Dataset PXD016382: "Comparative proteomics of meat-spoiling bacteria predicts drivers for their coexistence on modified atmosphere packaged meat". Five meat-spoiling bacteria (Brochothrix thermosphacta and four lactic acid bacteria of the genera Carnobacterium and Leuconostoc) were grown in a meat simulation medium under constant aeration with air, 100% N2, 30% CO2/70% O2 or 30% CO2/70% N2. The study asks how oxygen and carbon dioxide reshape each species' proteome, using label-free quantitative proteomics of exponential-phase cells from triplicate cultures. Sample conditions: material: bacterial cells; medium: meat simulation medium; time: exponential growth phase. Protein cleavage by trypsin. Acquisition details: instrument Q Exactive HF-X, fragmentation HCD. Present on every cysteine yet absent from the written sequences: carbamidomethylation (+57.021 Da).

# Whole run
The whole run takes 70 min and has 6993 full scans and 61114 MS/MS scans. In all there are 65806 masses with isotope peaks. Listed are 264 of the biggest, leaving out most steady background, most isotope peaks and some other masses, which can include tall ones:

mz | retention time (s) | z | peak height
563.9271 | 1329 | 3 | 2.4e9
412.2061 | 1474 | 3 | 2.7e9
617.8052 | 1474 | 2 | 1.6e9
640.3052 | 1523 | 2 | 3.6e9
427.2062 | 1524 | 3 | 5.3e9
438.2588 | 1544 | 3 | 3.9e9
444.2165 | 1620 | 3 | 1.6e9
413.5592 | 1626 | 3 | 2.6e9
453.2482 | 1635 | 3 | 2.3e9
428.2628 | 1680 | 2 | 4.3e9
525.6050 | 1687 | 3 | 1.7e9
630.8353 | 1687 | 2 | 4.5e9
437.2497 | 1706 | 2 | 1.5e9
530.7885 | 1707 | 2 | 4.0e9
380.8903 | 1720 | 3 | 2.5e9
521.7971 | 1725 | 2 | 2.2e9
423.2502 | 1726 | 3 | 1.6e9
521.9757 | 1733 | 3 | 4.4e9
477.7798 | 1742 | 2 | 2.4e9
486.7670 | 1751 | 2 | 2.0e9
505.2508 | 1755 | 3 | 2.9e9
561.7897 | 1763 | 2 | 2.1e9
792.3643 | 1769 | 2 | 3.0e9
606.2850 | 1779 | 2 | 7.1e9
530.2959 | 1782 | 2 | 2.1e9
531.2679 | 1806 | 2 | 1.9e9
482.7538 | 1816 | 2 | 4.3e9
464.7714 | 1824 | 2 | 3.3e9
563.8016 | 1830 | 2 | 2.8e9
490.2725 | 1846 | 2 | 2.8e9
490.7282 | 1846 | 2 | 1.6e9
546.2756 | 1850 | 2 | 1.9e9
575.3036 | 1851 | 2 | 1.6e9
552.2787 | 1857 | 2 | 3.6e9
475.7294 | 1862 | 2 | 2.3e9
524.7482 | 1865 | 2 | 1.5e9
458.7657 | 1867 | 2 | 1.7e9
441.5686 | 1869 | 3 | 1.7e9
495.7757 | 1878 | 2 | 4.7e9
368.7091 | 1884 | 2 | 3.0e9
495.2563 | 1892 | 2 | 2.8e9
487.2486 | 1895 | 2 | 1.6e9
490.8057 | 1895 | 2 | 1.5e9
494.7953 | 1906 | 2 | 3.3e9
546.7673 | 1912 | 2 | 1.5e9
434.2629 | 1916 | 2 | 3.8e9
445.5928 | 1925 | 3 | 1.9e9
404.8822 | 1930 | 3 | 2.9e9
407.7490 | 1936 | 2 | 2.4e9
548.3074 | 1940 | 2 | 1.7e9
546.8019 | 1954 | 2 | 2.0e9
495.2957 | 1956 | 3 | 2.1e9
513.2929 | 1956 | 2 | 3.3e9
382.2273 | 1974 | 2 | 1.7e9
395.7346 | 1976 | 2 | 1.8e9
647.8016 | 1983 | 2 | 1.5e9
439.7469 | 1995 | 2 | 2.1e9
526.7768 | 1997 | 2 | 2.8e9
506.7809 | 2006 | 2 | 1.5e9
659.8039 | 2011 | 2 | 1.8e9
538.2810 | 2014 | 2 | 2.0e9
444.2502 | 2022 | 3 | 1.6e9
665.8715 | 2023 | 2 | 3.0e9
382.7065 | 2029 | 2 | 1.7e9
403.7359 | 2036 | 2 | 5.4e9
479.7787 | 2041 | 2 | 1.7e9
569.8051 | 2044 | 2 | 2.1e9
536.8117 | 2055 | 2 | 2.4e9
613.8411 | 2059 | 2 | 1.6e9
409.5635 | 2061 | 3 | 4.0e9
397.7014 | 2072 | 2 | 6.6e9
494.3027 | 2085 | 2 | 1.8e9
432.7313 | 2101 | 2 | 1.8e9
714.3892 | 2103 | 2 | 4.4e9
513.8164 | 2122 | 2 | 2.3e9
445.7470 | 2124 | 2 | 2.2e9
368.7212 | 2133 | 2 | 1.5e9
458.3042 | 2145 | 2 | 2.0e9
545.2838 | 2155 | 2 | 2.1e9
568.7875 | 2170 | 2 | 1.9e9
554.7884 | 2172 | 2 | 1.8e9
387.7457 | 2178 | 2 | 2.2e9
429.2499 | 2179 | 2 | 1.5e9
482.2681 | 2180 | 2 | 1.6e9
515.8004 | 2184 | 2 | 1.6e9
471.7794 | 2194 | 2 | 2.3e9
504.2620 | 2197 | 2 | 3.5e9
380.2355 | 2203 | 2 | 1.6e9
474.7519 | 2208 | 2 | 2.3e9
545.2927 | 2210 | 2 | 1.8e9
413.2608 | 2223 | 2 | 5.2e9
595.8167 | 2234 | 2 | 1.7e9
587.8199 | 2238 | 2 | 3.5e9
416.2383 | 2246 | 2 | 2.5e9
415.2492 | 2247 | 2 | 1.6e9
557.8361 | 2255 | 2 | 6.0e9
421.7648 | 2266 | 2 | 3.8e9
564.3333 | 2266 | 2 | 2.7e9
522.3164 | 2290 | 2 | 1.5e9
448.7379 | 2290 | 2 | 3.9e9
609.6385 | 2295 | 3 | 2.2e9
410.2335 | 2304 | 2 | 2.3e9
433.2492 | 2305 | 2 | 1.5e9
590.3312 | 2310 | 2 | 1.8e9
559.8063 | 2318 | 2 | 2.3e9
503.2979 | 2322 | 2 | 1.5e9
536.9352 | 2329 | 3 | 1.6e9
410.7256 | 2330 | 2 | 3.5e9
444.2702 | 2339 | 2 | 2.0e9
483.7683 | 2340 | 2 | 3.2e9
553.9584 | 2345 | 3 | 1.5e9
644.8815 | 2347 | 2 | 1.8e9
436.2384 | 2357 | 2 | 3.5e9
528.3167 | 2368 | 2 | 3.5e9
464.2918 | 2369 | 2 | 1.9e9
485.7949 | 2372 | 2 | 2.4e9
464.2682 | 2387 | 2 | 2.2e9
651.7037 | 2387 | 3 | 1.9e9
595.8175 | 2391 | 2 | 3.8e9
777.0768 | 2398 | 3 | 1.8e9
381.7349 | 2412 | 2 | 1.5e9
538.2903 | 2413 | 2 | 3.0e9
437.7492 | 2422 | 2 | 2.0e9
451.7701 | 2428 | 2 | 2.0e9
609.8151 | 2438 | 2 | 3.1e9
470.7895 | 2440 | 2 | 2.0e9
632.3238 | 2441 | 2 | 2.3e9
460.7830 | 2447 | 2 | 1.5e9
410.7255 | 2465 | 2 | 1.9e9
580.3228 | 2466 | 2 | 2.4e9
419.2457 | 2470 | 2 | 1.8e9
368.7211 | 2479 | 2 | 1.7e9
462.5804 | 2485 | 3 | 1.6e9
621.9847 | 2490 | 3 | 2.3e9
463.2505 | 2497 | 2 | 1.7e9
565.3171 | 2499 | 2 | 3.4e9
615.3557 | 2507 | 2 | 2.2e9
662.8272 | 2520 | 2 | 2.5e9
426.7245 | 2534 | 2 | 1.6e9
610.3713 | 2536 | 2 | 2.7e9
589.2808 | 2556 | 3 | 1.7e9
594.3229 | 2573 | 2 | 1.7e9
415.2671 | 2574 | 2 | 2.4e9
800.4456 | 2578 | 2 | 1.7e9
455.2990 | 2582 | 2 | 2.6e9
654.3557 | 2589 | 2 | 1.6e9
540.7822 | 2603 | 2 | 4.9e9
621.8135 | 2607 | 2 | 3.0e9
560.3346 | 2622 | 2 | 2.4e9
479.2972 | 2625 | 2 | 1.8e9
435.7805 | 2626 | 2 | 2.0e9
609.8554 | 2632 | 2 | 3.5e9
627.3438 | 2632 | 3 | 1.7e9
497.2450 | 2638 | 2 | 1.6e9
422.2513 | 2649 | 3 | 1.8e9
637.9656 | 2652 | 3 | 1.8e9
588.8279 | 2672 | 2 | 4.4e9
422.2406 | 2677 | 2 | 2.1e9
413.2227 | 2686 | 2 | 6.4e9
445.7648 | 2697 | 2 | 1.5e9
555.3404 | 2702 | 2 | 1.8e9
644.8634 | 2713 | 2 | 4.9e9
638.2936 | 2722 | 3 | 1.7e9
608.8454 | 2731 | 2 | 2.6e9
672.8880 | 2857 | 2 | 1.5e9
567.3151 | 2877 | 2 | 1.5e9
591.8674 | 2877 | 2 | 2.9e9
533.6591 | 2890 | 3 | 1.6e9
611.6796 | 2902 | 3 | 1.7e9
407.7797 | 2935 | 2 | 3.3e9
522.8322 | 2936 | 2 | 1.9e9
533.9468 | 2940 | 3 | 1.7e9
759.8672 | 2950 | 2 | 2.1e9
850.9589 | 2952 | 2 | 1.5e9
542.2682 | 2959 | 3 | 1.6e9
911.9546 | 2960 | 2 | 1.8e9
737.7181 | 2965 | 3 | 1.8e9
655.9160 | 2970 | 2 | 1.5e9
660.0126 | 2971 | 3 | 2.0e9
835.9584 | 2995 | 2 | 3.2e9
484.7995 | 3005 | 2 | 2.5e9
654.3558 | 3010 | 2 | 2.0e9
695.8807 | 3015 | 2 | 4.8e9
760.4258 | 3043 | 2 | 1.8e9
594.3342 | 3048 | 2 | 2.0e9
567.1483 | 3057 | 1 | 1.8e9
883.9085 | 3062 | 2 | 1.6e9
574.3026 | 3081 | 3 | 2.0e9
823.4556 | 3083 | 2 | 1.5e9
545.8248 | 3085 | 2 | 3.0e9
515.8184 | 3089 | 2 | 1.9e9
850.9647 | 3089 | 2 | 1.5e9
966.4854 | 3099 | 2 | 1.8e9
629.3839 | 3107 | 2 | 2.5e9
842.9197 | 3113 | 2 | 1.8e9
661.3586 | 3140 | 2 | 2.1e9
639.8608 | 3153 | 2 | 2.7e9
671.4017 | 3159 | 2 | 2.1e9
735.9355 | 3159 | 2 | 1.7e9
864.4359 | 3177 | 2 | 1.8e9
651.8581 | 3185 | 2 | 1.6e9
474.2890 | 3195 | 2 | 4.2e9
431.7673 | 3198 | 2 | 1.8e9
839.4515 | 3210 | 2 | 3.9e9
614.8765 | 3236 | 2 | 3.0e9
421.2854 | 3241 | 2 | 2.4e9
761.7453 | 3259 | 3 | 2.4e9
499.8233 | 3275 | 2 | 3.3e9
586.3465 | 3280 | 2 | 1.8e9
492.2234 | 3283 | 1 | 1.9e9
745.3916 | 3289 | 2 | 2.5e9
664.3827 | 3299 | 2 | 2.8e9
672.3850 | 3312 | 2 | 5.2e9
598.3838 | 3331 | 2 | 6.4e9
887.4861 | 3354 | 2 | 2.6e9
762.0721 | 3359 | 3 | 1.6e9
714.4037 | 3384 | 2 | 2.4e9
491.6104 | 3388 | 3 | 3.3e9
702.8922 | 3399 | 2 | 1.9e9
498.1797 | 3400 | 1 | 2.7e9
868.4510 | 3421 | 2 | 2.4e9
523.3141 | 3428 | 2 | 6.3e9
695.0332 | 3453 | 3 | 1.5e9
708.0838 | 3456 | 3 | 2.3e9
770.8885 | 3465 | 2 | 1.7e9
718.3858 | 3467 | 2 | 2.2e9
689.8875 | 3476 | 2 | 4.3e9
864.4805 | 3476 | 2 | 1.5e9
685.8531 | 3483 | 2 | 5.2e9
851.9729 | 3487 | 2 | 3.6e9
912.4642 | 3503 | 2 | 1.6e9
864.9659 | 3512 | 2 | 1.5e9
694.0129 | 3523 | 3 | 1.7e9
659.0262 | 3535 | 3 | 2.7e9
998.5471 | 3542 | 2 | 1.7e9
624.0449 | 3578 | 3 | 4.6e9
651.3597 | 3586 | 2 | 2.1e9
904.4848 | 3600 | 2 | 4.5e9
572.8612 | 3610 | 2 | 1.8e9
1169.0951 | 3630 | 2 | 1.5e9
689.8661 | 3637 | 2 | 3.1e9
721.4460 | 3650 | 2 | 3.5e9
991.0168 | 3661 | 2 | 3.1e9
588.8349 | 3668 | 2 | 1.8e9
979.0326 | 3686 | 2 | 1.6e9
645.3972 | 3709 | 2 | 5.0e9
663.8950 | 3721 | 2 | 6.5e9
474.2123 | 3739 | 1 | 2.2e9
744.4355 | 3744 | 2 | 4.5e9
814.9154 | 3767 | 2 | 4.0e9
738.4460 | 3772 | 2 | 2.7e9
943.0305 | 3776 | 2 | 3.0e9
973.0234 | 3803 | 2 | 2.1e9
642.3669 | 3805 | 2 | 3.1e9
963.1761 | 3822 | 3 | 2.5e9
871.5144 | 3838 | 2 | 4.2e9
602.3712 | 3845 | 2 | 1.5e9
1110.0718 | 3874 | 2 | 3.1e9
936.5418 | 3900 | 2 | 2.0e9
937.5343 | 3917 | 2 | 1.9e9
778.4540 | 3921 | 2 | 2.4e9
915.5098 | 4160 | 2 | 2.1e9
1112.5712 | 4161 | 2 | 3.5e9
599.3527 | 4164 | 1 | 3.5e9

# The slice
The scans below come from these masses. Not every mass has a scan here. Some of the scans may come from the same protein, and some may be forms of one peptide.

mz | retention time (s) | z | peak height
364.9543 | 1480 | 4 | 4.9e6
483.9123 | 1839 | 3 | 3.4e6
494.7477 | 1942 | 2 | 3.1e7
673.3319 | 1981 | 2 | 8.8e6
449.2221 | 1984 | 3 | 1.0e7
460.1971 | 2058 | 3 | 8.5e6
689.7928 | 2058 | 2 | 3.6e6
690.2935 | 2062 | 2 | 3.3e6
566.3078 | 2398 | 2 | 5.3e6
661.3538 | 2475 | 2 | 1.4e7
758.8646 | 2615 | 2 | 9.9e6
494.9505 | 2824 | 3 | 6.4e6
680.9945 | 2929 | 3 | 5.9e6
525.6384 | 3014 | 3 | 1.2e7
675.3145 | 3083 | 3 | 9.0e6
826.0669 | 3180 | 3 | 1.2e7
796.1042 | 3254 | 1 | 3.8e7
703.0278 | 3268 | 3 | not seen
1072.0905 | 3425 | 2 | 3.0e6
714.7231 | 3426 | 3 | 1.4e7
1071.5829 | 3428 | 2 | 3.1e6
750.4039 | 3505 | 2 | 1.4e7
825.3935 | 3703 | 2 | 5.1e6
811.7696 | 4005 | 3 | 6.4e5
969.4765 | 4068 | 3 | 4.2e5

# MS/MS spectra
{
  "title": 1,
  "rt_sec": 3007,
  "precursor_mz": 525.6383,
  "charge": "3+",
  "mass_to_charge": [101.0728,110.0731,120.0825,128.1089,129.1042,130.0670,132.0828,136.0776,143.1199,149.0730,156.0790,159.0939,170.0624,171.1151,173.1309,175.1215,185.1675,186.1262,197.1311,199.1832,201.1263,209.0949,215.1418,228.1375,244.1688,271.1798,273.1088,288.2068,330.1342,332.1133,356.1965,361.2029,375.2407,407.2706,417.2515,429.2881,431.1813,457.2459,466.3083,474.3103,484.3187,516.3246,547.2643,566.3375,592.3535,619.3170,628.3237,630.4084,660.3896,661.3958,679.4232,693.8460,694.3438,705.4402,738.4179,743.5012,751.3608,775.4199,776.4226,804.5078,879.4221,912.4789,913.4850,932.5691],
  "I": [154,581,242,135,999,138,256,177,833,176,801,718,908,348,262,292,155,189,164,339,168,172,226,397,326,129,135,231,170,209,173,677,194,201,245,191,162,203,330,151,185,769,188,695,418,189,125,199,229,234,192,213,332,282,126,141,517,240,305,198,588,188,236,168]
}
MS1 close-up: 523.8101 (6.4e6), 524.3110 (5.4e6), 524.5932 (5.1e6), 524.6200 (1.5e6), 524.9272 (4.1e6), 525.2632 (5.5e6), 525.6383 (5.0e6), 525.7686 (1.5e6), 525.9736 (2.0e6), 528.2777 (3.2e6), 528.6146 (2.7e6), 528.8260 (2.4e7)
Peak identities: y2 at 244.1688; y4 at 429.2881; y5 at 592.3535; y6 at 705.4402; y7 at 804.5078; y8 at 932.5691; y13^2 at 738.4179; b2 at 201.1263; b4 at 431.1813; y1-H2O at 129.1042; a2 at 173.1309; immonium Q at 101.0728; immonium Y at 136.0776
Proposed peptide: VTDDVLQVIYGKPK
P(correct): 90%
Next best: -
Protein: ATP-dependent helicase/deoxyribonuclease subunit B (addB, A0A7Z8G3S2)
Another precursor seems to contribute: WMENVHDWVISR/3 at m/z 524.59, with y1 at 175.1215; y3 at 375.2407; y4 at 474.3103; y5 at 660.3896; y6 at 775.4199; y7 at 912.4789

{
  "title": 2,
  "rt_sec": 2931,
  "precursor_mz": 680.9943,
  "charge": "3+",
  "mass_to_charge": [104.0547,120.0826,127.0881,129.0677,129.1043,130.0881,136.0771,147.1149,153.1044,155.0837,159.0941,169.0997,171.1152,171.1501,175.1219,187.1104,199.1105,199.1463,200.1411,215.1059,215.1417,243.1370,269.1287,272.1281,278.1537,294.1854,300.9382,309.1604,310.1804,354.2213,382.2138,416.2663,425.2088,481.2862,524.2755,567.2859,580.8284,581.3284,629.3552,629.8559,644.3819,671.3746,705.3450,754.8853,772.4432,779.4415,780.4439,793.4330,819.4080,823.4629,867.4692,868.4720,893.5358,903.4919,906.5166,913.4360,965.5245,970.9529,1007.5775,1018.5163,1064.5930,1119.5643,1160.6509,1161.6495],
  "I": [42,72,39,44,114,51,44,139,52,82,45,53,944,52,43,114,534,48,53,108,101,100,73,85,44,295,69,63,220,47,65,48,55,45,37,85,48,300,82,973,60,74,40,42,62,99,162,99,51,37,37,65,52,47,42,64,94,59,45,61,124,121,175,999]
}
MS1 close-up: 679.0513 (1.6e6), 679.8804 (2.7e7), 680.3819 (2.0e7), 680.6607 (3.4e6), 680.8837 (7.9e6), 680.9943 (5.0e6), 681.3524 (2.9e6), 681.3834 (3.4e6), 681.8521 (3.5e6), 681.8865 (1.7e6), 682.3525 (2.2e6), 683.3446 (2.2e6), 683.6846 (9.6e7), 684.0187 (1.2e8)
Peak identities: y1 at 147.1149; y2 at 310.1804; y3 at 425.2088; y4 at 524.2755; y7 at 823.4629; y12^2 at 705.3450; y13^2 at 754.8853; y14^2 at 819.4080; y16^2 at 913.4360; y17^2 at 970.9529; b2 at 215.1059; b3 at 272.1281; y1-H2O at 129.1043; y1-NH3 at 130.0881; a2 at 187.1104; immonium M at 104.0547; immonium Y at 136.0771
Proposed peptide: VDGMEVDGNHYLSVVDYK as its M+1 isotope
P(correct): 90%
Next best: -
Protein: ATP-dependent helicase/deoxyribonuclease subunit B (addB, A0A7Z8G3S2)

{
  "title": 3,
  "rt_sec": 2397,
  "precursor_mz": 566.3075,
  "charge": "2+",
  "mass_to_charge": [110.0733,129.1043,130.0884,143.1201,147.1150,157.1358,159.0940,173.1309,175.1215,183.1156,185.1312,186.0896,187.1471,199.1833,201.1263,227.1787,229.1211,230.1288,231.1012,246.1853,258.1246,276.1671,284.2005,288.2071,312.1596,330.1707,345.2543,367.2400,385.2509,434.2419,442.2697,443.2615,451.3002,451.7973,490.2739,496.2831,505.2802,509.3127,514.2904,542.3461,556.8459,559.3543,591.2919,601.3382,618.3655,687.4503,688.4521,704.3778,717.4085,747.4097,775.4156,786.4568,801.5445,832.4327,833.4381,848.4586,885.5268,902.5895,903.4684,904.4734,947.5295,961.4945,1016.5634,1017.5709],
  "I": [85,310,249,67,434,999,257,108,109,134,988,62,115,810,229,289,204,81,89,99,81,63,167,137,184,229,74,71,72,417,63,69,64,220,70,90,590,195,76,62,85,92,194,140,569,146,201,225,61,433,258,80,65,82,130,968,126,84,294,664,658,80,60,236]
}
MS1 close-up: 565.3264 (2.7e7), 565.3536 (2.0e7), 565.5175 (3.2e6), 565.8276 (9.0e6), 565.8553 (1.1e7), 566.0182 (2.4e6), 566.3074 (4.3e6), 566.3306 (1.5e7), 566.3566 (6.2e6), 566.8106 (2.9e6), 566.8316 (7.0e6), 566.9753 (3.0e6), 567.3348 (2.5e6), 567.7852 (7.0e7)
Peak identities: y1 at 175.1215; y5 at 591.2919; y6 at 704.3778; y7 at 775.4156; y8 at 961.4945; a2 at 143.1201; immonium W at 159.0940
Proposed peptide: VAWALSNQSR
P(correct): 90%
Next best: -
Protein: ATP-dependent helicase/deoxyribonuclease subunit B (addB, A0A7Z8G3S2)
Another precursor seems to contribute: LDTIKVDVVK/2 at m/z 565.35, with y1 at 147.1150; b2 at 229.1211; y2 at 246.1853; b3 at 330.1707; y3 at 345.2543; y5 at 559.3543; y6 at 687.4503

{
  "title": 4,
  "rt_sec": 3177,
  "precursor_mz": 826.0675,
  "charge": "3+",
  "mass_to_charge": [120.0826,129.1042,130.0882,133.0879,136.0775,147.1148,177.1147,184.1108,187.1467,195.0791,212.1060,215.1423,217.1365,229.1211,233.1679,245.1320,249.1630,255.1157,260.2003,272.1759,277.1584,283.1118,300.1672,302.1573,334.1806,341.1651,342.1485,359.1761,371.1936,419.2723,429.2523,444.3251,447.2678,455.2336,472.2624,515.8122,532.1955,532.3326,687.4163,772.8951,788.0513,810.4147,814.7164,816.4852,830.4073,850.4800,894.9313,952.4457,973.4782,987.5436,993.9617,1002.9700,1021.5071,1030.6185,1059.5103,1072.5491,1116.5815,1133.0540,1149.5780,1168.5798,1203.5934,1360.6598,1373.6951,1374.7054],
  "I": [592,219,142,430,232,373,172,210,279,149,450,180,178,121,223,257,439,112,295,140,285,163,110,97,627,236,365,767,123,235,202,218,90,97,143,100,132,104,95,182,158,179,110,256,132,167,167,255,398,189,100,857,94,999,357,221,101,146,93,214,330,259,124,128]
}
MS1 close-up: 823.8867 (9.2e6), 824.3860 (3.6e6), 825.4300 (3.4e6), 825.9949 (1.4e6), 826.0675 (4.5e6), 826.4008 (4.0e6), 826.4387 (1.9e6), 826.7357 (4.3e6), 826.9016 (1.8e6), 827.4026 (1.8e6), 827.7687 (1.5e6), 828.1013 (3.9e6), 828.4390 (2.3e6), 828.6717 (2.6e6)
Peak identities: y1 at 147.1148; y2 at 260.2003; y3^2 at 187.1467; y4 at 444.3251; y6 at 687.4163; y7 at 850.4800; y8 at 987.5436; y9 at 1116.5815; y11 at 1360.6598; y13^2 at 772.8951; y14^2 at 830.4073; y15^2 at 894.9313; y16^2 at 952.4457; y17^2 at 1002.9700; y18^2 at 1059.5103; y19^2 at 1133.0540; y20^3 at 788.0513; b2 at 212.1060; b3 at 359.1761; b4 at 472.2624; y1-H2O at 129.1042; y1-NH3 at 130.0882; y17-H2O^2 at 993.9617; b2-NH3 at 195.0791; b3-H2O at 341.1651; b3-NH3 at 342.1485; b4-NH3 at 455.2336; a2 at 184.1108; IT internal at 215.1423; PF-CO internal at 217.1365; ID internal at 229.1211; PF internal at 245.1320; immonium F at 120.0826; immonium Y at 136.0775
Proposed peptide: NPFITDEDAIDEEHYQDALLK
P(correct): 99%
Next best: -
Protein: ATP-dependent helicase/deoxyribonuclease subunit B (addB, A0A7Z8G3S2)
Another precursor seems to contribute: LYGIMVYSTCTITK/2 at m/z 825.43, with b2 at 277.1584; b3 at 334.1806; b4 at 447.2678; y7 at 810.4147; y8 at 973.4782; y9 at 1072.5491; y10 at 1203.5934; y12 at 1373.6951

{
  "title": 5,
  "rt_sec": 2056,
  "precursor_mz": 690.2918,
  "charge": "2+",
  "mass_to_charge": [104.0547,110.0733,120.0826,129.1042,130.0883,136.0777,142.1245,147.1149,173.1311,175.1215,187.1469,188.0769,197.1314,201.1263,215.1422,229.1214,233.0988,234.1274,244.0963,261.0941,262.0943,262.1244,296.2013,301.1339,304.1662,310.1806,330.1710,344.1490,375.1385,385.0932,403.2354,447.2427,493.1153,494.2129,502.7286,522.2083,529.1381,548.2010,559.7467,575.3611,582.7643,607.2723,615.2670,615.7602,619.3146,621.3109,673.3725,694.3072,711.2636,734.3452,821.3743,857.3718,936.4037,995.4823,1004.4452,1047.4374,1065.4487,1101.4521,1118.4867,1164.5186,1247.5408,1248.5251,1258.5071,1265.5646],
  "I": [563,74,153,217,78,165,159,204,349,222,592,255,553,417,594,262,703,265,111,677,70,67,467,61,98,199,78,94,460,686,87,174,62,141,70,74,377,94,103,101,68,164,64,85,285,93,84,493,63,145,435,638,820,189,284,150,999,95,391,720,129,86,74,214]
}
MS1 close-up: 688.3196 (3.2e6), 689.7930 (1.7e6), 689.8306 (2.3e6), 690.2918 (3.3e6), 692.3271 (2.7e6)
Peak identities: y1 at 147.1149; y2 at 310.1806; y3 at 447.2427; y4 at 607.2723; y5 at 694.3072; y6 at 857.3718; y7 at 1004.4452; y7^2 at 502.7286; y8 at 1118.4867; y8^2 at 559.7467; y9 at 1247.5408; b2 at 261.0941; b3 at 375.1385; b4 at 522.2083; y1-H2O at 129.1042; y1-NH3 at 130.0883; y7-NH3^2 at 494.2129; y8-NH3 at 1101.4521; y9-H2O^2 at 615.2670; y9-NH3^2 at 615.7602; a2 at 233.0988; YSCH internal at 548.2010; immonium M at 104.0547; immonium H at 110.0733; immonium F at 120.0826; immonium Y at 136.0777
Proposed peptide: MENFYSCHYK as its M+1 isotope
P(correct): 99%
Next best: -
Protein: ATP-dependent helicase/deoxyribonuclease subunit B (addB, A0A7Z8G3S2)

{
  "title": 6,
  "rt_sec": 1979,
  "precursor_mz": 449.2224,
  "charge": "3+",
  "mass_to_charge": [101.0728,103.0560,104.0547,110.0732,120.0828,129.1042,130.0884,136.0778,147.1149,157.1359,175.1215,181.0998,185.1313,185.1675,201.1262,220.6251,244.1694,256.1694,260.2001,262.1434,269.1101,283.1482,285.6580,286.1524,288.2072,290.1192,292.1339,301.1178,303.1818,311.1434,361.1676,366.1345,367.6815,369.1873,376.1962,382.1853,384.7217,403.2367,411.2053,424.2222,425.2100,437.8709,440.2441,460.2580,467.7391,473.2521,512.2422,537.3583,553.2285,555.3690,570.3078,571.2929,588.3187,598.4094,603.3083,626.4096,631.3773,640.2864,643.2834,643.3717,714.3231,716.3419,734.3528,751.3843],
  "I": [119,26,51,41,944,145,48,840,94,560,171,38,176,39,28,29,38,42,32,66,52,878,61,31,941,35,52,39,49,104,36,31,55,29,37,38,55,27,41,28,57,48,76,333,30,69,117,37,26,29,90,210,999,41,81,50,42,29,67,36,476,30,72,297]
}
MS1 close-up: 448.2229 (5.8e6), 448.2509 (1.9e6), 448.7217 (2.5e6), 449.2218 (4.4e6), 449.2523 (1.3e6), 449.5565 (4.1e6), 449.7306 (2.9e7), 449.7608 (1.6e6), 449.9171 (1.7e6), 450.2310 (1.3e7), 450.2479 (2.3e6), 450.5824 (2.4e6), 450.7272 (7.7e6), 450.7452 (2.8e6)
Peak identities: y1 at 175.1215; y2 at 303.1818; y3 at 440.2441; y3^2 at 220.6251; y4 at 603.3083; y5 at 734.3528; y5^2 at 367.6815; y6^2 at 424.2222; y7^2 at 467.7391; y10^3 at 411.2053; y2-NH3 at 286.1524; immonium Q at 101.0728; immonium M at 104.0547; immonium H at 110.0732; immonium Y at 136.0778
Proposed peptide: NPEASLMYHQR
P(correct): 99%
Next best: -
Protein: YfcC family protein (MX635_04535, A0AAW8R9T3)

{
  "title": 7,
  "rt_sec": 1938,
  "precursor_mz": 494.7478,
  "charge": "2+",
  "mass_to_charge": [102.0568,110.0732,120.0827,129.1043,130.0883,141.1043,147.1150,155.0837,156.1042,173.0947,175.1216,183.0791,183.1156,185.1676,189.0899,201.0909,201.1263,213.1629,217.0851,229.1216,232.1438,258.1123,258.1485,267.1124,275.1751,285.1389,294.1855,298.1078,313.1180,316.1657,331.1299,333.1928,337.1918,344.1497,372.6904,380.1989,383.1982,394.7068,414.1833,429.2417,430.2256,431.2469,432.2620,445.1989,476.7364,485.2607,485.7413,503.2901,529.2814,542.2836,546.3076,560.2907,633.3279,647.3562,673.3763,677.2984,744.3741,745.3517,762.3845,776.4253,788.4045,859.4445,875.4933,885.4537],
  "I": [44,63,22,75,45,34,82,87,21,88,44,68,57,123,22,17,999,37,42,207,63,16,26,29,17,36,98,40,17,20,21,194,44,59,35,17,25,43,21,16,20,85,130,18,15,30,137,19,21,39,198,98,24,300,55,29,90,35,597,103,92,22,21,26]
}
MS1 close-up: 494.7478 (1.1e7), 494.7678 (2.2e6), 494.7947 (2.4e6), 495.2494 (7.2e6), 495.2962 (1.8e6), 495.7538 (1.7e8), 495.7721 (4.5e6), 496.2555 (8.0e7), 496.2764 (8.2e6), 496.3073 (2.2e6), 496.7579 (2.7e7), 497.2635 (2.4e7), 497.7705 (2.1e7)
Peak identities: y1 at 147.1150; y2 at 294.1855; y3 at 431.2469; y4 at 560.2907; y5 at 673.3763; y5^2 at 337.1918; y6 at 788.4045; y6^2 at 394.7068; y7 at 859.4445; y7^2 at 430.2256; b2 at 201.0909; y1-H2O at 129.1043; y1-NH3 at 130.0883; y4-H2O at 542.2836; b2-H2O at 183.0791; b3-H2O at 298.1078; b6-H2O at 677.2984; a1 at 102.0568; a2 at 173.0947; prec-H2O^2 at 485.7413; LEH internal at 380.1989; EHF internal at 414.1833; immonium H at 110.0732; immonium F at 120.0827
Proposed peptide: EADLEHFK
P(correct): 99%
Next best: -
Protein: YfcC family protein (MX635_04535, A0AAW8R9T3)

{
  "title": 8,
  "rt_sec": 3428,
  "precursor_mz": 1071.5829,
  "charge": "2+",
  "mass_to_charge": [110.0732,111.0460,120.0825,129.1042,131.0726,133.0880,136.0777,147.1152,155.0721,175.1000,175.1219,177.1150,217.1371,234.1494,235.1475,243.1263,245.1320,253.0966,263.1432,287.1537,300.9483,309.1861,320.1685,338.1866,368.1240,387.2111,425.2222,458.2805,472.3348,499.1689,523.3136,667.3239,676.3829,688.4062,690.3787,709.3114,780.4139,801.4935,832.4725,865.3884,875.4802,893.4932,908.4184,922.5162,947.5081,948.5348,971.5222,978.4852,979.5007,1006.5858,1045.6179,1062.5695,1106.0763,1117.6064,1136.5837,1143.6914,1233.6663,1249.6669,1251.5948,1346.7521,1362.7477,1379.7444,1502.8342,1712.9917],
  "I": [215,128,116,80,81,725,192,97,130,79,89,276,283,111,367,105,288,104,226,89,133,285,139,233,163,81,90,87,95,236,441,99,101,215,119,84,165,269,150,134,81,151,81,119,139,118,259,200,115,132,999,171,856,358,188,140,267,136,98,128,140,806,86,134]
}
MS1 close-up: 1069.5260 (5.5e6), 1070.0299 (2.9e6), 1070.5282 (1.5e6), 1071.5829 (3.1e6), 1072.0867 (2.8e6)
Peak identities: y1 at 147.1152; y2 at 234.1494; y10 at 1136.5837; y11 at 1249.6669; y12 at 1362.7477; y17^2 at 971.5222; b3 at 338.1866; b4 at 425.2222; b6 at 667.3239; b7 at 780.4139; b8 at 893.4932; b9 at 1006.5858; y1-H2O at 129.1042; b8-H2O at 875.4802; prec-H2O^2 at 1062.5695; immonium H at 110.0732
Proposed peptide: SLHSQNILLSELTEETLSK
P(correct): 50%
Next best: SLHSQNLLLSELTEETLSK [50%]
The I/L forms fit the peaks equally well.
Protein: ATP-dependent helicase/deoxyribonuclease subunit B (addB, A0A7Z8G3S2)

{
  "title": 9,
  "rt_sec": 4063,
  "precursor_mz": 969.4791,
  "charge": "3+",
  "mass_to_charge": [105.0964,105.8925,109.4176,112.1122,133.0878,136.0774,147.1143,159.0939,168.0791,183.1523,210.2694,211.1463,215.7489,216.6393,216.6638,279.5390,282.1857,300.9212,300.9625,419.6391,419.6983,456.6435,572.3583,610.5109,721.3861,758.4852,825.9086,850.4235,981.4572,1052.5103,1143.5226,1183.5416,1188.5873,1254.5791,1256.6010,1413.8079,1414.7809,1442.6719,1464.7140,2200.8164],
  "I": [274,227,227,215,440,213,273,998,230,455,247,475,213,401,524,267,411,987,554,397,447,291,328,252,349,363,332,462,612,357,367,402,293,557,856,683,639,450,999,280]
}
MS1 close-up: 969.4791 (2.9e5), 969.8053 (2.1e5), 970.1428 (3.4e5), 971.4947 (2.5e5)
Peak identities: y1 at 147.1143; y7 at 721.3861; y8 at 850.4235; y9 at 981.4572; y10 at 1052.5103; y11 at 1183.5416; y12 at 1254.5791; y14 at 1464.7140; y15^2 at 825.9086; b11 at 1143.5226; b12 at 1256.6010; b13 at 1442.6719; PI-CO internal at 183.1523; PI internal at 211.1463; PIA internal at 282.1857; immonium Y at 136.0774; immonium W at 159.0939
Proposed peptide: GIGSSHTPENYIWPIAMAMEGLTTSDK
P(correct): 85%
Next best: -

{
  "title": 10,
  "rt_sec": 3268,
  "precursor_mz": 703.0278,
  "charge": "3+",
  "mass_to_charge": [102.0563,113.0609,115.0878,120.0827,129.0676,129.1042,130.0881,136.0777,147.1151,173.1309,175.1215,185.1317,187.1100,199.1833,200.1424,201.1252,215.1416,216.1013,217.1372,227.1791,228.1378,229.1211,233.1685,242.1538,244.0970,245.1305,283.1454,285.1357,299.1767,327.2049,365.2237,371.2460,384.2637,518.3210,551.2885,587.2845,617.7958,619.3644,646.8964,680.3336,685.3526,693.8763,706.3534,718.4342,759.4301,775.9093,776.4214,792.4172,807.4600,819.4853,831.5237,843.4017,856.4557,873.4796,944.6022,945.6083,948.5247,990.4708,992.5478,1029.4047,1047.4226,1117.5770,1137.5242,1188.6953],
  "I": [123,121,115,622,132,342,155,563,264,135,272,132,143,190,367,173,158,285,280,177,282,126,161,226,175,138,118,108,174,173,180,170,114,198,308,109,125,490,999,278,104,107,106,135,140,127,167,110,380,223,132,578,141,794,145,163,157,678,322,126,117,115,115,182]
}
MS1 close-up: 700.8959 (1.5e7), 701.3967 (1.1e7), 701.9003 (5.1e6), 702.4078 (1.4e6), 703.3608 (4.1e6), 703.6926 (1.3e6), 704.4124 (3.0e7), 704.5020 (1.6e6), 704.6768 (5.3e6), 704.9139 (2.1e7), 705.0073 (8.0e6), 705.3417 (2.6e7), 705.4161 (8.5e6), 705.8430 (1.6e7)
Peak identities: y1 at 147.1151; y3 at 365.2237; y5 at 551.2885; y6 at 680.3336; y7 at 843.4017; y8 at 990.4708; y9 at 1137.5242; y10^2 at 617.7958; b7 at 759.4301; b8 at 873.4796; y1-H2O at 129.1042; y1-NH3 at 130.0881; y2-H2O at 200.1424; y2-NH3 at 201.1252; b8-NH3 at 856.4557; immonium E at 102.0563; immonium F at 120.0827; immonium Y at 136.0777
Proposed peptide: KTLLSSENPFFYEGEFAK
P(correct): 99%
Next best: -
Protein: Glycoside hydrolase family 125 protein (MX635_13305, A0AAW8RCG2)
Another precursor seems to contribute: FHYYEGYSLETVTFPVR/3 at m/z 703.35, with y1 at 175.1215; b2 at 285.1357; y3 at 371.2460; y5 at 619.3644; y6 at 718.4342; y7 at 819.4853; y8 at 948.5247

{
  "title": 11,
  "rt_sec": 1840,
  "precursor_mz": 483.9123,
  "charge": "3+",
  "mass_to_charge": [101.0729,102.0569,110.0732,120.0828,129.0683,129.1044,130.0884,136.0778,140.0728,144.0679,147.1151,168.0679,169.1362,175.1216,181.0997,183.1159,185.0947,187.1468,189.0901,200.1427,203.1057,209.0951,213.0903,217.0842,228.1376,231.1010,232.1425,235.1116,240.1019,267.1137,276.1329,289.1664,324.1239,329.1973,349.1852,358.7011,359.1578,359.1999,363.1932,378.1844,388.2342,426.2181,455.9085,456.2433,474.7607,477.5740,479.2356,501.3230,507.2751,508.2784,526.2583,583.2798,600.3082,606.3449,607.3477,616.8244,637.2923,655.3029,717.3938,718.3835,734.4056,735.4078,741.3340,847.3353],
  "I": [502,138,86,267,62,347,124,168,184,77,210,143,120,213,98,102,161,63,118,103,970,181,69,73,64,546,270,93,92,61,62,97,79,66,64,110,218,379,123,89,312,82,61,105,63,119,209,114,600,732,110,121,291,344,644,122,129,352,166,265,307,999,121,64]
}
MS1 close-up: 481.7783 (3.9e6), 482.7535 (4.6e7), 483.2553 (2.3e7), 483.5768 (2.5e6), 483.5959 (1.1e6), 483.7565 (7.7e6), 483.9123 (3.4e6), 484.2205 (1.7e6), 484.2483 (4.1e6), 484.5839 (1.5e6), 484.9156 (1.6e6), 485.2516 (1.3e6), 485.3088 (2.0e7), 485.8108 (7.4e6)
Peak identities: y1 at 175.1216; y2 at 289.1664; y3 at 388.2342; y4 at 501.3230; y6 at 717.3938; y6^2 at 359.1999; y10^2 at 616.8244; b2 at 217.0842; b7 at 847.3353; y8-H2O^2 at 479.2356; a2 at 189.0901; prec-H2O^3 at 477.5740; immonium E at 102.0569
Proposed peptide: DTTREEDTLVNR as its M+1 isotope
P(correct): 85%
Next best: -
Protein: Glycoside hydrolase family 125 protein (MX635_13305, A0AAW8RCG2)

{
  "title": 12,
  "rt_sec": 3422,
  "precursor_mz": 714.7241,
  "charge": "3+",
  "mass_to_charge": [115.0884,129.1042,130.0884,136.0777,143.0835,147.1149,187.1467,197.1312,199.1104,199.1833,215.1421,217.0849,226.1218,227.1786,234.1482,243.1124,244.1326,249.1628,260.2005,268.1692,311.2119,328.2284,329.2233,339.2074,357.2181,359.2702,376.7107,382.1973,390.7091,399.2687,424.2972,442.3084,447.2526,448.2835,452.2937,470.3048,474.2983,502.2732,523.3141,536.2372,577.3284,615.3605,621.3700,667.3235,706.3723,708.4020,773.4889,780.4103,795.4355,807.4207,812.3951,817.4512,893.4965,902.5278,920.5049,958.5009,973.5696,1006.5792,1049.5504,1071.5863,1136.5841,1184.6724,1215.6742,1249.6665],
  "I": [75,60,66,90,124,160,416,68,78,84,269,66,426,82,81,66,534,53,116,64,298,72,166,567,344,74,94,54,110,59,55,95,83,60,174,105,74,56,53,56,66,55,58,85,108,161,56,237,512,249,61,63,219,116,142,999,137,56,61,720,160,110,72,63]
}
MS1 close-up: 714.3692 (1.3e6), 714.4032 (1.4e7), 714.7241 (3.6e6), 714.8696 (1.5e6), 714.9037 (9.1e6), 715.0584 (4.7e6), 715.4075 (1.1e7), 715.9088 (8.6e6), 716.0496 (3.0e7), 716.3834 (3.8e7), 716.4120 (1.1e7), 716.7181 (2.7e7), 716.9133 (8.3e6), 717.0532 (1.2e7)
Peak identities: y1 at 147.1149; y2 at 234.1482; y4 at 448.2835; y5 at 577.3284; y6 at 706.3723; y7 at 807.4207; y8 at 920.5049; y9 at 1049.5504; y10 at 1136.5841; y11 at 1249.6665; b6 at 667.3235; b7 at 780.4103; b7^2 at 390.7091; b8 at 893.4965; b8^2 at 447.2526; b9 at 1006.5792; y1-H2O at 129.1042; y1-NH3 at 130.0884; y3-H2O at 329.2233; b7-NH3^2 at 382.1973
Proposed peptide: SLHSQNILLSELTEETLSK
P(correct): 50%
Next best: SLHSQNLLLSELTEETLSK [50%]
The I/L forms fit the peaks equally well.
Protein: ATP-dependent helicase/deoxyribonuclease subunit B (addB, A0A7Z8G3S2)
Another precursor seems to contribute: AATILYSSFDVIK/2 at m/z 714.40, with b2 at 143.0835; b3 at 244.1326; y2 at 260.2005; b4 at 357.2181; y3 at 359.2702; b5 at 470.3048; y4 at 474.2983; y5 at 621.3700; y6 at 708.4020; y7 at 795.4355; y8 at 958.5009; y9 at 1071.5863; y10 at 1184.6724

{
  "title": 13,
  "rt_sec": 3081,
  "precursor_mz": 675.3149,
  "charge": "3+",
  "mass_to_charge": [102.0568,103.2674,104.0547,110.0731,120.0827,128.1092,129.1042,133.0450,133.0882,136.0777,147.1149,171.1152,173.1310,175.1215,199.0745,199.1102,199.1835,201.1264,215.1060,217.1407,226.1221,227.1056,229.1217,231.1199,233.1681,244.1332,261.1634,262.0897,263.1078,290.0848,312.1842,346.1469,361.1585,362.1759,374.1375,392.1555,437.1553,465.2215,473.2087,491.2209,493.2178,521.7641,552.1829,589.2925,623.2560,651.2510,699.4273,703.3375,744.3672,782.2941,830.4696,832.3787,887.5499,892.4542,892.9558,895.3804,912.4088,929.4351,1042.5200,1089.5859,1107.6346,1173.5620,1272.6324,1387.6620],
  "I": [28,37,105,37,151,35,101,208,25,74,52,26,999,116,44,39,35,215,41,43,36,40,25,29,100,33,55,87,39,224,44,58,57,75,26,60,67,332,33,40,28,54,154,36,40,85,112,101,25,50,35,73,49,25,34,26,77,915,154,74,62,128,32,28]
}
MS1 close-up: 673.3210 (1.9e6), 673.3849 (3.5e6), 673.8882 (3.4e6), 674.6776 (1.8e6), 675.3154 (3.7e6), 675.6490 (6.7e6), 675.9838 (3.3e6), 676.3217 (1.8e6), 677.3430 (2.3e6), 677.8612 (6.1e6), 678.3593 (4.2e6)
Peak identities: y1 at 175.1215; y2 at 312.1842; y4 at 589.2925; y5 at 703.3375; y6 at 832.3787; y7 at 929.4351; y7^2 at 465.2215; y8 at 1042.5200; y8^2 at 521.7641; y9 at 1173.5620; y10 at 1272.6324; y11 at 1387.6620; y14^2 at 912.4088; b2 at 201.1264; b3 at 361.1585; a2 at 173.1310; PE-CO internal at 199.1102; DV internal at 215.1060; PE internal at 227.1056; VM internal at 231.1199; CE-CO internal at 262.0897; FD internal at 263.1078; CE internal at 290.0848; DVM internal at 346.1469; FDV internal at 362.1759; CEF internal at 437.1553; EFDV internal at 491.2209; FDVM internal at 493.2178; CEFD internal at 552.1829; immonium E at 102.0568; immonium M at 104.0547; immonium H at 110.0731; immonium F at 120.0827; immonium C(cam) at 133.0450; immonium Y at 136.0777
Proposed peptide: SICEFDVMLPENNYHR
P(correct): 99%
Next best: -
Protein: ATP-dependent helicase/deoxyribonuclease subunit B (addB, A0A7Z8G3S2)

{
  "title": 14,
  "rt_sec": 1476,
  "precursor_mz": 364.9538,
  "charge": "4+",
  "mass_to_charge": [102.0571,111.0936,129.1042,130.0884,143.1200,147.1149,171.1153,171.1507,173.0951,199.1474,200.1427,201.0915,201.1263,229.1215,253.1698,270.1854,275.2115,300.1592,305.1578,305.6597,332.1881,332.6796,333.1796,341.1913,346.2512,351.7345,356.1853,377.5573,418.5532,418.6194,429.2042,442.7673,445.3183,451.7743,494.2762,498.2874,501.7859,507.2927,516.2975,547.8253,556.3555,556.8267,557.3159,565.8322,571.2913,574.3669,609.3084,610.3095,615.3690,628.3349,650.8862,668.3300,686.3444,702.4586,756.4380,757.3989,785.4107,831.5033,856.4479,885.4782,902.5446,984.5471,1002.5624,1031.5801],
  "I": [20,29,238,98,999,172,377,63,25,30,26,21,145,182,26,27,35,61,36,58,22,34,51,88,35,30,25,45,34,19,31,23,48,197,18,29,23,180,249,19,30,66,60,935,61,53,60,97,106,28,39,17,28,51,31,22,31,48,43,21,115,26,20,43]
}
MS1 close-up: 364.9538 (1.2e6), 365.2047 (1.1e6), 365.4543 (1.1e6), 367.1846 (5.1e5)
Peak identities: none
Proposed peptide: unassigned

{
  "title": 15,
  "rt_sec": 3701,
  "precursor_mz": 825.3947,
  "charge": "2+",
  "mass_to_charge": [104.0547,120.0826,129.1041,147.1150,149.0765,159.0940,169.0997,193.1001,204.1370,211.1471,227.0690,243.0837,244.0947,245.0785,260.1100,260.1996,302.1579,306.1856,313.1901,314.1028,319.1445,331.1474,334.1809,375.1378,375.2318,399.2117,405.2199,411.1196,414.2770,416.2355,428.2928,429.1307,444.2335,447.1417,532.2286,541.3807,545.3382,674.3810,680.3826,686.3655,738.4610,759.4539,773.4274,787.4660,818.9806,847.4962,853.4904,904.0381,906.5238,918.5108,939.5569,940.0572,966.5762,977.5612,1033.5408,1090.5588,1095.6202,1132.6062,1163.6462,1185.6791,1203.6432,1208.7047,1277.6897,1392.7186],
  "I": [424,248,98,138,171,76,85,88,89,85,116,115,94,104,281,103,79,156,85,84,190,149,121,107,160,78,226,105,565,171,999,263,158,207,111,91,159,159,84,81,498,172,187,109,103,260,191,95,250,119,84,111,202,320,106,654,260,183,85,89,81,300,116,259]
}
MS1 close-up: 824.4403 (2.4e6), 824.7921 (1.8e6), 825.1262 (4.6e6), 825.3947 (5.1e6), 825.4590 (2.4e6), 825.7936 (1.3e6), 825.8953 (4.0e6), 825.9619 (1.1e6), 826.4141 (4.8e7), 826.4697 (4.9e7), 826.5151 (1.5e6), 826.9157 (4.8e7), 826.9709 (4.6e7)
Peak identities: y1 at 147.1150; y3 at 375.2318; y5 at 545.3382; y6 at 674.3810; y7 at 787.4660; y8 at 918.5108; y9 at 1033.5408; y10 at 1090.5588; y11 at 1203.6432; b2 at 245.0785; b4 at 447.1417; y1-H2O at 129.1041; b2-H2O at 227.0690; b3-H2O at 314.1028; b4-H2O at 429.1307; immonium M at 104.0547
Proposed peptide: EDSDIGDMIEGLVEK
P(correct): 99%
Next best: -
Protein: Glycoside hydrolase family 125 protein (MX635_13305, A0AAW8RCG2)

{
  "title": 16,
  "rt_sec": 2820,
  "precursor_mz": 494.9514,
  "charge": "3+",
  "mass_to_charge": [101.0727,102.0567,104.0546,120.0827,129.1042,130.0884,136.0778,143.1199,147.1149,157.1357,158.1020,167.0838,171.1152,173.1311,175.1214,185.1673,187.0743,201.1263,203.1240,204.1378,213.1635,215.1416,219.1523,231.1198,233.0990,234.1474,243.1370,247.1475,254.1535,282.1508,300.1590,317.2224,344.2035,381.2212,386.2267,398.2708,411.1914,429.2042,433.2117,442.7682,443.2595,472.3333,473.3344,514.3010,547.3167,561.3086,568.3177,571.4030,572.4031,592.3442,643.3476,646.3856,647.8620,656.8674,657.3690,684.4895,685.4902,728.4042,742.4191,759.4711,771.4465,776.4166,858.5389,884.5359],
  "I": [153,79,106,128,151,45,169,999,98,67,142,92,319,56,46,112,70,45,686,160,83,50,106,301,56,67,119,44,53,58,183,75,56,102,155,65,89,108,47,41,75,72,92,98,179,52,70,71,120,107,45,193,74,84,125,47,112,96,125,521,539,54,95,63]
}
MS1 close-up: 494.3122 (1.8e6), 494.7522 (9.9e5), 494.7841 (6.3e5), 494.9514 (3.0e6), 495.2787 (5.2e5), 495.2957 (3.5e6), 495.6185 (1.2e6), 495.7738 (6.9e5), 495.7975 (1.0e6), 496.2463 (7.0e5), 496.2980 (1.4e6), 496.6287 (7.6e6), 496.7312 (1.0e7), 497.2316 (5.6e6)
Peak identities: y1 at 147.1149; y2 at 204.1378; y4 at 433.2117; y5 at 561.3086; y7 at 771.4465; y7^2 at 386.2267; y8 at 884.5359; y8^2 at 442.7682; y11^2 at 592.3442; y12^2 at 656.8674; b2 at 171.1152; b3 at 300.1590; y1-H2O at 129.1042; y1-NH3 at 130.0884; y6-NH3 at 657.3690; y12-H2O^2 at 647.8620; b3-H2O at 282.1508; a2 at 143.1199; EGLE internal at 429.2042; PLKND internal at 568.3177; immonium E at 102.0567
Proposed peptide: GIEGLEIPLKNDGK
P(correct): 99%
Next best: -
Protein: ATP-dependent helicase/deoxyribonuclease subunit B (addB, A0A7Z8G3S2)

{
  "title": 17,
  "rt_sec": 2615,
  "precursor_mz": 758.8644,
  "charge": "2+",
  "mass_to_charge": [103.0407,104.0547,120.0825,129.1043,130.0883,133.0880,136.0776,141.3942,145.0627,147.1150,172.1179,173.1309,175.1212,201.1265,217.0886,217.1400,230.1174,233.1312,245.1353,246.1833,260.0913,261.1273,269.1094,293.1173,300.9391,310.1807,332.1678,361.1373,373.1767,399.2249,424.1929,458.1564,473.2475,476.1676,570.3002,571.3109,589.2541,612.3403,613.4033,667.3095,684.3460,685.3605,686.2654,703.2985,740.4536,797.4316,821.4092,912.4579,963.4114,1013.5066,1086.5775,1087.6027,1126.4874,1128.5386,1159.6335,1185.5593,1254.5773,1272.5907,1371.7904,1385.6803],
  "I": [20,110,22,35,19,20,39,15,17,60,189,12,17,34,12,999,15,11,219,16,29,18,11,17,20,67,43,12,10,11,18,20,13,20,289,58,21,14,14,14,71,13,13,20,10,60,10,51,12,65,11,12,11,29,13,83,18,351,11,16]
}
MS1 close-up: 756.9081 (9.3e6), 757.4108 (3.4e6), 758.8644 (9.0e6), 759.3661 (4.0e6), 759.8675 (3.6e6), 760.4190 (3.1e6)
Peak identities: y1 at 147.1150; y2 at 310.1807; y3 at 473.2475; y4 at 570.3002; y5 at 684.3460; y6 at 797.4316; y7 at 912.4579; y8 at 1013.5066; y9 at 1128.5386; y10 at 1185.5593; y11 at 1272.5907; y12 at 1385.6803; b2 at 245.1353; b3 at 332.1678; y1-H2O at 129.1043; y1-NH3 at 130.0883; y11-H2O at 1254.5773; a2 at 217.1400; SG internal at 145.0627; IS-CO internal at 173.1309; IS internal at 201.1265; PY-CO internal at 233.1312; SGD internal at 260.0913; PY internal at 261.1273; ISGD internal at 373.1767; PYY internal at 424.1929; immonium M at 104.0547; immonium Y at 136.0776
Proposed peptide: MISGDTDLNPYYK
P(correct): 99%
Next best: -
Protein: ATP-dependent helicase/deoxyribonuclease subunit B (addB, A0A7Z8G3S2)

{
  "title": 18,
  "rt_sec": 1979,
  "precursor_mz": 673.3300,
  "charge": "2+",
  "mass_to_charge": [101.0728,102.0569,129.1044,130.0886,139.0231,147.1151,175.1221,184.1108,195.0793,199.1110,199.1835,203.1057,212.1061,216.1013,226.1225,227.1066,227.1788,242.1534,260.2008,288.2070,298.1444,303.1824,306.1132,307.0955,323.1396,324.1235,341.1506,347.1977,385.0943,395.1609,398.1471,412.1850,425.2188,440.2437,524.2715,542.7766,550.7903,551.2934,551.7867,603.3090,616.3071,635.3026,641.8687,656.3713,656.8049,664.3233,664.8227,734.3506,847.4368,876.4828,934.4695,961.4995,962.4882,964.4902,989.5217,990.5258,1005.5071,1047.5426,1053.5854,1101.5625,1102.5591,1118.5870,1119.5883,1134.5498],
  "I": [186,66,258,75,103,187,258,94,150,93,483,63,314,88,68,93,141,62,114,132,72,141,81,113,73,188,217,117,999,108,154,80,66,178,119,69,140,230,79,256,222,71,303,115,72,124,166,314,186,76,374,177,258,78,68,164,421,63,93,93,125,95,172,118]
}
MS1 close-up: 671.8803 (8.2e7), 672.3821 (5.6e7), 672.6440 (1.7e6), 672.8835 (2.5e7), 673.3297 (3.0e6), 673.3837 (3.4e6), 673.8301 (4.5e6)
The same neutral mass as scan 6, in a different charge state and at about the same time. The peaks in common include scan 6's y1, y2, y3, y4 and y5.
Peak identities: y1 at 175.1221; y2 at 303.1824; y3 at 440.2437; y4 at 603.3090; y5 at 734.3506; y6 at 847.4368; y7 at 934.4695; y8 at 1005.5071; y9 at 1134.5498; y10^2 at 616.3071; b2 at 212.1061; b3 at 341.1506; b4 at 412.1850; b2-NH3 at 195.0793; b3-H2O at 323.1396; b3-NH3 at 324.1235; b4-NH3 at 395.1609; a2 at 184.1108; prec-H2O^2 at 664.3233; prec-NH3^2 at 664.8227; PEA internal at 298.1444; immonium Q at 101.0728; immonium E at 102.0569
Proposed peptide: NPEASLMYHQR
P(correct): 99%
Next best: -
Protein: YfcC family protein (MX635_04535, A0AAW8R9T3)

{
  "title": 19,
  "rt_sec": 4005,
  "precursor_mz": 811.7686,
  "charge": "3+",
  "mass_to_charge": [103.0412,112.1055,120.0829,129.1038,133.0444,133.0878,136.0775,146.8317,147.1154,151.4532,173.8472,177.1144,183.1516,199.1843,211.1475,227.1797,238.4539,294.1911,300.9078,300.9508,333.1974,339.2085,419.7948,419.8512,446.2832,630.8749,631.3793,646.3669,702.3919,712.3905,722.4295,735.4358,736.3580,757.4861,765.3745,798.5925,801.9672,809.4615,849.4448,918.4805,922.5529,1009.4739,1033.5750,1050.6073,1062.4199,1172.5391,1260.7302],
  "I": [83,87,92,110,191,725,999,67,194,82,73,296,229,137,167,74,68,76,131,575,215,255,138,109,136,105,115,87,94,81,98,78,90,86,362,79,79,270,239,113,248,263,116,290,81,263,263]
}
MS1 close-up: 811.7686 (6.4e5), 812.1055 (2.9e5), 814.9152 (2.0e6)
Peak identities: y1 at 147.1154; y2 at 333.1974; y3 at 446.2832; y5 at 722.4295; y6 at 809.4615; y7 at 922.5529; y8 at 1050.6073; y10 at 1260.7302; y10^2 at 630.8749; b6 at 736.3580; b7 at 849.4448; b8 at 1009.4739; b9 at 1172.5391; y1-H2O at 129.1038; y8-NH3 at 1033.5750; PL-CO internal at 183.1516; PL internal at 211.1475; PLQ internal at 339.2085; PLQLSY internal at 702.3919; immonium C(cam) at 133.0444; immonium Y at 136.0775; y10^2 M+1 at 631.3793
Proposed peptide: KYEIDSLCYPLQLSYLLWK as its M+1 isotope
P(correct): 99%
Next best: -
Protein: Glycoside hydrolase family 125 protein (MX635_13305, A0AAW8RCG2)

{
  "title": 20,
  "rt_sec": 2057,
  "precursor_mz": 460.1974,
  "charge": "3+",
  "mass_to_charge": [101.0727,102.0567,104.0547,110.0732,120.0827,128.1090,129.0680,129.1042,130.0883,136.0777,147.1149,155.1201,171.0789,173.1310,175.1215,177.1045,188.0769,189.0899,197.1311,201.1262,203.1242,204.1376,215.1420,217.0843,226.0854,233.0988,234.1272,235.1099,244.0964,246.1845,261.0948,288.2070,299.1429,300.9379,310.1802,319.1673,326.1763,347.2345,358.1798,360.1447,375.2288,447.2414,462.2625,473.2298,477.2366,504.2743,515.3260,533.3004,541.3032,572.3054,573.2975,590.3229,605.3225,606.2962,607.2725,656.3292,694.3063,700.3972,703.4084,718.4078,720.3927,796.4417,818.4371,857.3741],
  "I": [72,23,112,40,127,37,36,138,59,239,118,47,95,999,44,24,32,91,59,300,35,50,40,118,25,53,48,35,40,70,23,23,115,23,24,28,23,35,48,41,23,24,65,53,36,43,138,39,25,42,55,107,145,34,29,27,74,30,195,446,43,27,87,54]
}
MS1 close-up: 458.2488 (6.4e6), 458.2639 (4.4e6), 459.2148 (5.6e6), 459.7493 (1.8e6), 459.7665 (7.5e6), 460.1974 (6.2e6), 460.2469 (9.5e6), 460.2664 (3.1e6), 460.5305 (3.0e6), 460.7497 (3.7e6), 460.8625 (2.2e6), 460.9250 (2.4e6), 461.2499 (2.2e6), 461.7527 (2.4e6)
Peak identities: y1 at 147.1149; y2 at 310.1802; y3 at 447.2414; y4 at 607.2725; y5 at 694.3063; y6 at 857.3741; b2 at 261.0948; y1-H2O at 129.1042; y1-NH3 at 130.0883; a2 at 233.0988; immonium E at 102.0567; immonium M at 104.0547; immonium H at 110.0732; immonium F at 120.0827; immonium Y at 136.0777
Proposed peptide: MENFYSCHYK
P(correct): 99%
Next best: -
Protein: ATP-dependent helicase/deoxyribonuclease subunit B (addB, A0A7Z8G3S2)
Another precursor seems to contribute: TVLTEEVK/2 at m/z 459.77, with b2 at 201.1262; y2 at 246.1845; y3 at 375.2288; y4 at 504.2743; y5 at 605.3225; y6 at 718.4078

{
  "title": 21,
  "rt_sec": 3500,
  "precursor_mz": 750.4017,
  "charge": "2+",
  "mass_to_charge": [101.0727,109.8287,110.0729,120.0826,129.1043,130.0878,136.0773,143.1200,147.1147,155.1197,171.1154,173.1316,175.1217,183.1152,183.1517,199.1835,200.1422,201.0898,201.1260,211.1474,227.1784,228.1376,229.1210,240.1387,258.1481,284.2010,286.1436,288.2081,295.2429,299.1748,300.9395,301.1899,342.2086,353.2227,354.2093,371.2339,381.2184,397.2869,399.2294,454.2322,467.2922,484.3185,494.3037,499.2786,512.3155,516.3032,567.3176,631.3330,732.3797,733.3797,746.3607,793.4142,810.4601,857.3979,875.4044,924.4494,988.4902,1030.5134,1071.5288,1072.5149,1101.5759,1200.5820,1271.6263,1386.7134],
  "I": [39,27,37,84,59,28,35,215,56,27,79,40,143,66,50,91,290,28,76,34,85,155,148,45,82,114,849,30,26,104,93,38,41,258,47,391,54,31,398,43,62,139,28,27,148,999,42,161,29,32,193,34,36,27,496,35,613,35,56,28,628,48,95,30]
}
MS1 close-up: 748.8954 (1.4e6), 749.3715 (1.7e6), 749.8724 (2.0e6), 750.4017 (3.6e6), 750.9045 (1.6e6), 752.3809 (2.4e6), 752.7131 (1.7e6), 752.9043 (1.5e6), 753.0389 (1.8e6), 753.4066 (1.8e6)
Peak identities: y1 at 175.1217; y2 at 288.2081; y4 at 516.3032; y5 at 631.3330; y6 at 746.3607; y7 at 875.4044; y8 at 988.4902; y9 at 1101.5759; y12 at 1386.7134; b2 at 229.1210; b3 at 286.1436; b4 at 399.2294; b5 at 512.3155; y4-NH3 at 499.2786; y7-H2O at 857.3979; b4-H2O at 381.2184; b5-H2O at 494.3037; a2 at 201.1260; a3 at 258.1481; a4 at 371.2339; a5 at 484.3185; GI-CO internal at 143.1200; GI internal at 171.1154; IL-CO internal at 199.1835; IL internal at 227.1784; GIL internal at 284.2010; GILL internal at 397.2869
Proposed peptide: LDGILLEDDPMLR
P(correct): 99%
Next best: -
Protein: ATP-dependent helicase/deoxyribonuclease subunit B (addB, A0A7Z8G3S2)

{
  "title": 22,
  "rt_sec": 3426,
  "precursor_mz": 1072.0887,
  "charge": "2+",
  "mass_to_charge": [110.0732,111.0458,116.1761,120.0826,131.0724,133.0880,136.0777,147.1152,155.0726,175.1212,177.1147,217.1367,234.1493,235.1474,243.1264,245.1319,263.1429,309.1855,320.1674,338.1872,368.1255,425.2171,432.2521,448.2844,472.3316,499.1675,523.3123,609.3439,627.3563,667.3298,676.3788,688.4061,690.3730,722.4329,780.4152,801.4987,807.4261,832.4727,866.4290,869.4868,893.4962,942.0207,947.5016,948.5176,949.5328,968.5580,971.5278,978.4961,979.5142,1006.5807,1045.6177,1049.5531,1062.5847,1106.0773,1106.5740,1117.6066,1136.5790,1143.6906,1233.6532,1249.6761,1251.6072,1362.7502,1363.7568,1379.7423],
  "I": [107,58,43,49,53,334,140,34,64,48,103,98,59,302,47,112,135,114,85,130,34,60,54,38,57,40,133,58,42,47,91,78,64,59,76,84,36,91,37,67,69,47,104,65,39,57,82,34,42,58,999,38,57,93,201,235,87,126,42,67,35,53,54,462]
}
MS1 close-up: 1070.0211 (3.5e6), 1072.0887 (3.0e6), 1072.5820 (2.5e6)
Peak identities: y1 at 147.1152; y2 at 234.1493; y4 at 448.2844; y7 at 807.4261; y9 at 1049.5531; y10 at 1136.5790; y11 at 1249.6761; y12 at 1362.7502; y17^2 at 971.5278; b3 at 338.1872; b4 at 425.2171; b6 at 667.3298; b7 at 780.4152; b8 at 893.4962; b9 at 1006.5807; prec-H2O^2 at 1062.5847; immonium H at 110.0732; y12 M+1 at 1363.7568
Proposed peptide: SLHSQNILLSELTEETLSK as its M+1 isotope
P(correct): 50%
Next best: SLHSQNLLLSELTEETLSK as its M+1 isotope [50%]
The I/L forms fit the peaks equally well.
Protein: ATP-dependent helicase/deoxyribonuclease subunit B (addB, A0A7Z8G3S2)

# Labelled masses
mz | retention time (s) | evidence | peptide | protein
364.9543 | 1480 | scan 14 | unknown | -
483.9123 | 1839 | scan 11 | DTTREEDTLVNR as its M+1 isotope | Glycoside hydrolase family 125 protein (A0AAW8RCG2)
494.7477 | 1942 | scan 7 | EADLEHFK | YfcC family protein (A0AAW8R9T3)
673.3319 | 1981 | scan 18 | NPEASLMYHQR | YfcC family protein (A0AAW8R9T3)
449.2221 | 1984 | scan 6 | NPEASLMYHQR | YfcC family protein (A0AAW8R9T3)
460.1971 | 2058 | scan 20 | MENFYSCHYK | addB
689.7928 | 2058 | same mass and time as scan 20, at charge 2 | MENFYSCHYK | addB
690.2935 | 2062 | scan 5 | MENFYSCHYK as its M+1 isotope | addB
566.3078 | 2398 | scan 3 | VAWALSNQSR | addB
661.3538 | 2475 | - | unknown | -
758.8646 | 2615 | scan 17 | MISGDTDLNPYYK | addB
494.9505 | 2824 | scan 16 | GIEGLEIPLKNDGK | addB
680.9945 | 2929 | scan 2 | VDGMEVDGNHYLSVVDYK as its M+1 isotope | addB
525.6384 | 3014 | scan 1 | VTDDVLQVIYGKPK | addB
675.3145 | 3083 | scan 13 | SICEFDVMLPENNYHR | addB
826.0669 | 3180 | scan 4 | NPFITDEDAIDEEHYQDALLK | addB
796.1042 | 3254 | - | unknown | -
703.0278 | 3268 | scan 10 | KTLLSSENPFFYEGEFAK | Glycoside hydrolase family 125 protein (A0AAW8RCG2)
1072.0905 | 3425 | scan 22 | SLHSQNILLSELTEETLSK as its M+1 isotope (I or L uncertain) | addB
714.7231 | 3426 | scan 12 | SLHSQNILLSELTEETLSK (I or L uncertain) | addB
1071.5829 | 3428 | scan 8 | SLHSQNILLSELTEETLSK (I or L uncertain) | addB
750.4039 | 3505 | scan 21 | LDGILLEDDPMLR | addB
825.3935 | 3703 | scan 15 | EDSDIGDMIEGLVEK | Glycoside hydrolase family 125 protein (A0AAW8RCG2)
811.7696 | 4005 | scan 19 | KYEIDSLCYPLQLSYLLWK as its M+1 isotope | Glycoside hydrolase family 125 protein (A0AAW8RCG2)
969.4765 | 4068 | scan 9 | GIGSSHTPENYIWPIAMAMEGLTTSDK | -

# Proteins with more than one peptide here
- Scans 1, 2, 3, 4, 5, 8, 12, 13, 16, 17, 20, 21 and 22: 10 peptides of ATP-dependent helicase/deoxyribonuclease subunit B (addB, A0A7Z8G3S2). These scans cover residues 830-839, 875-907, 931-940, 961-974, 984-1001, 1051-1071, 1075-1087, 1141-1153 and 1167-1182 of its 1204 residues.
- Scans 6, 7 and 18: 2 peptides of YfcC family protein (MX635_04535, A0AAW8R9T3). These scans cover residues 218-236 of its 489 residues.
- Scans 10, 11, 15 and 19: 4 peptides of Glycoside hydrolase family 125 protein (MX635_13305, A0AAW8RCG2). These scans cover residues 79-93, 131-149, 188-199 and 326-343 of its 428 residues.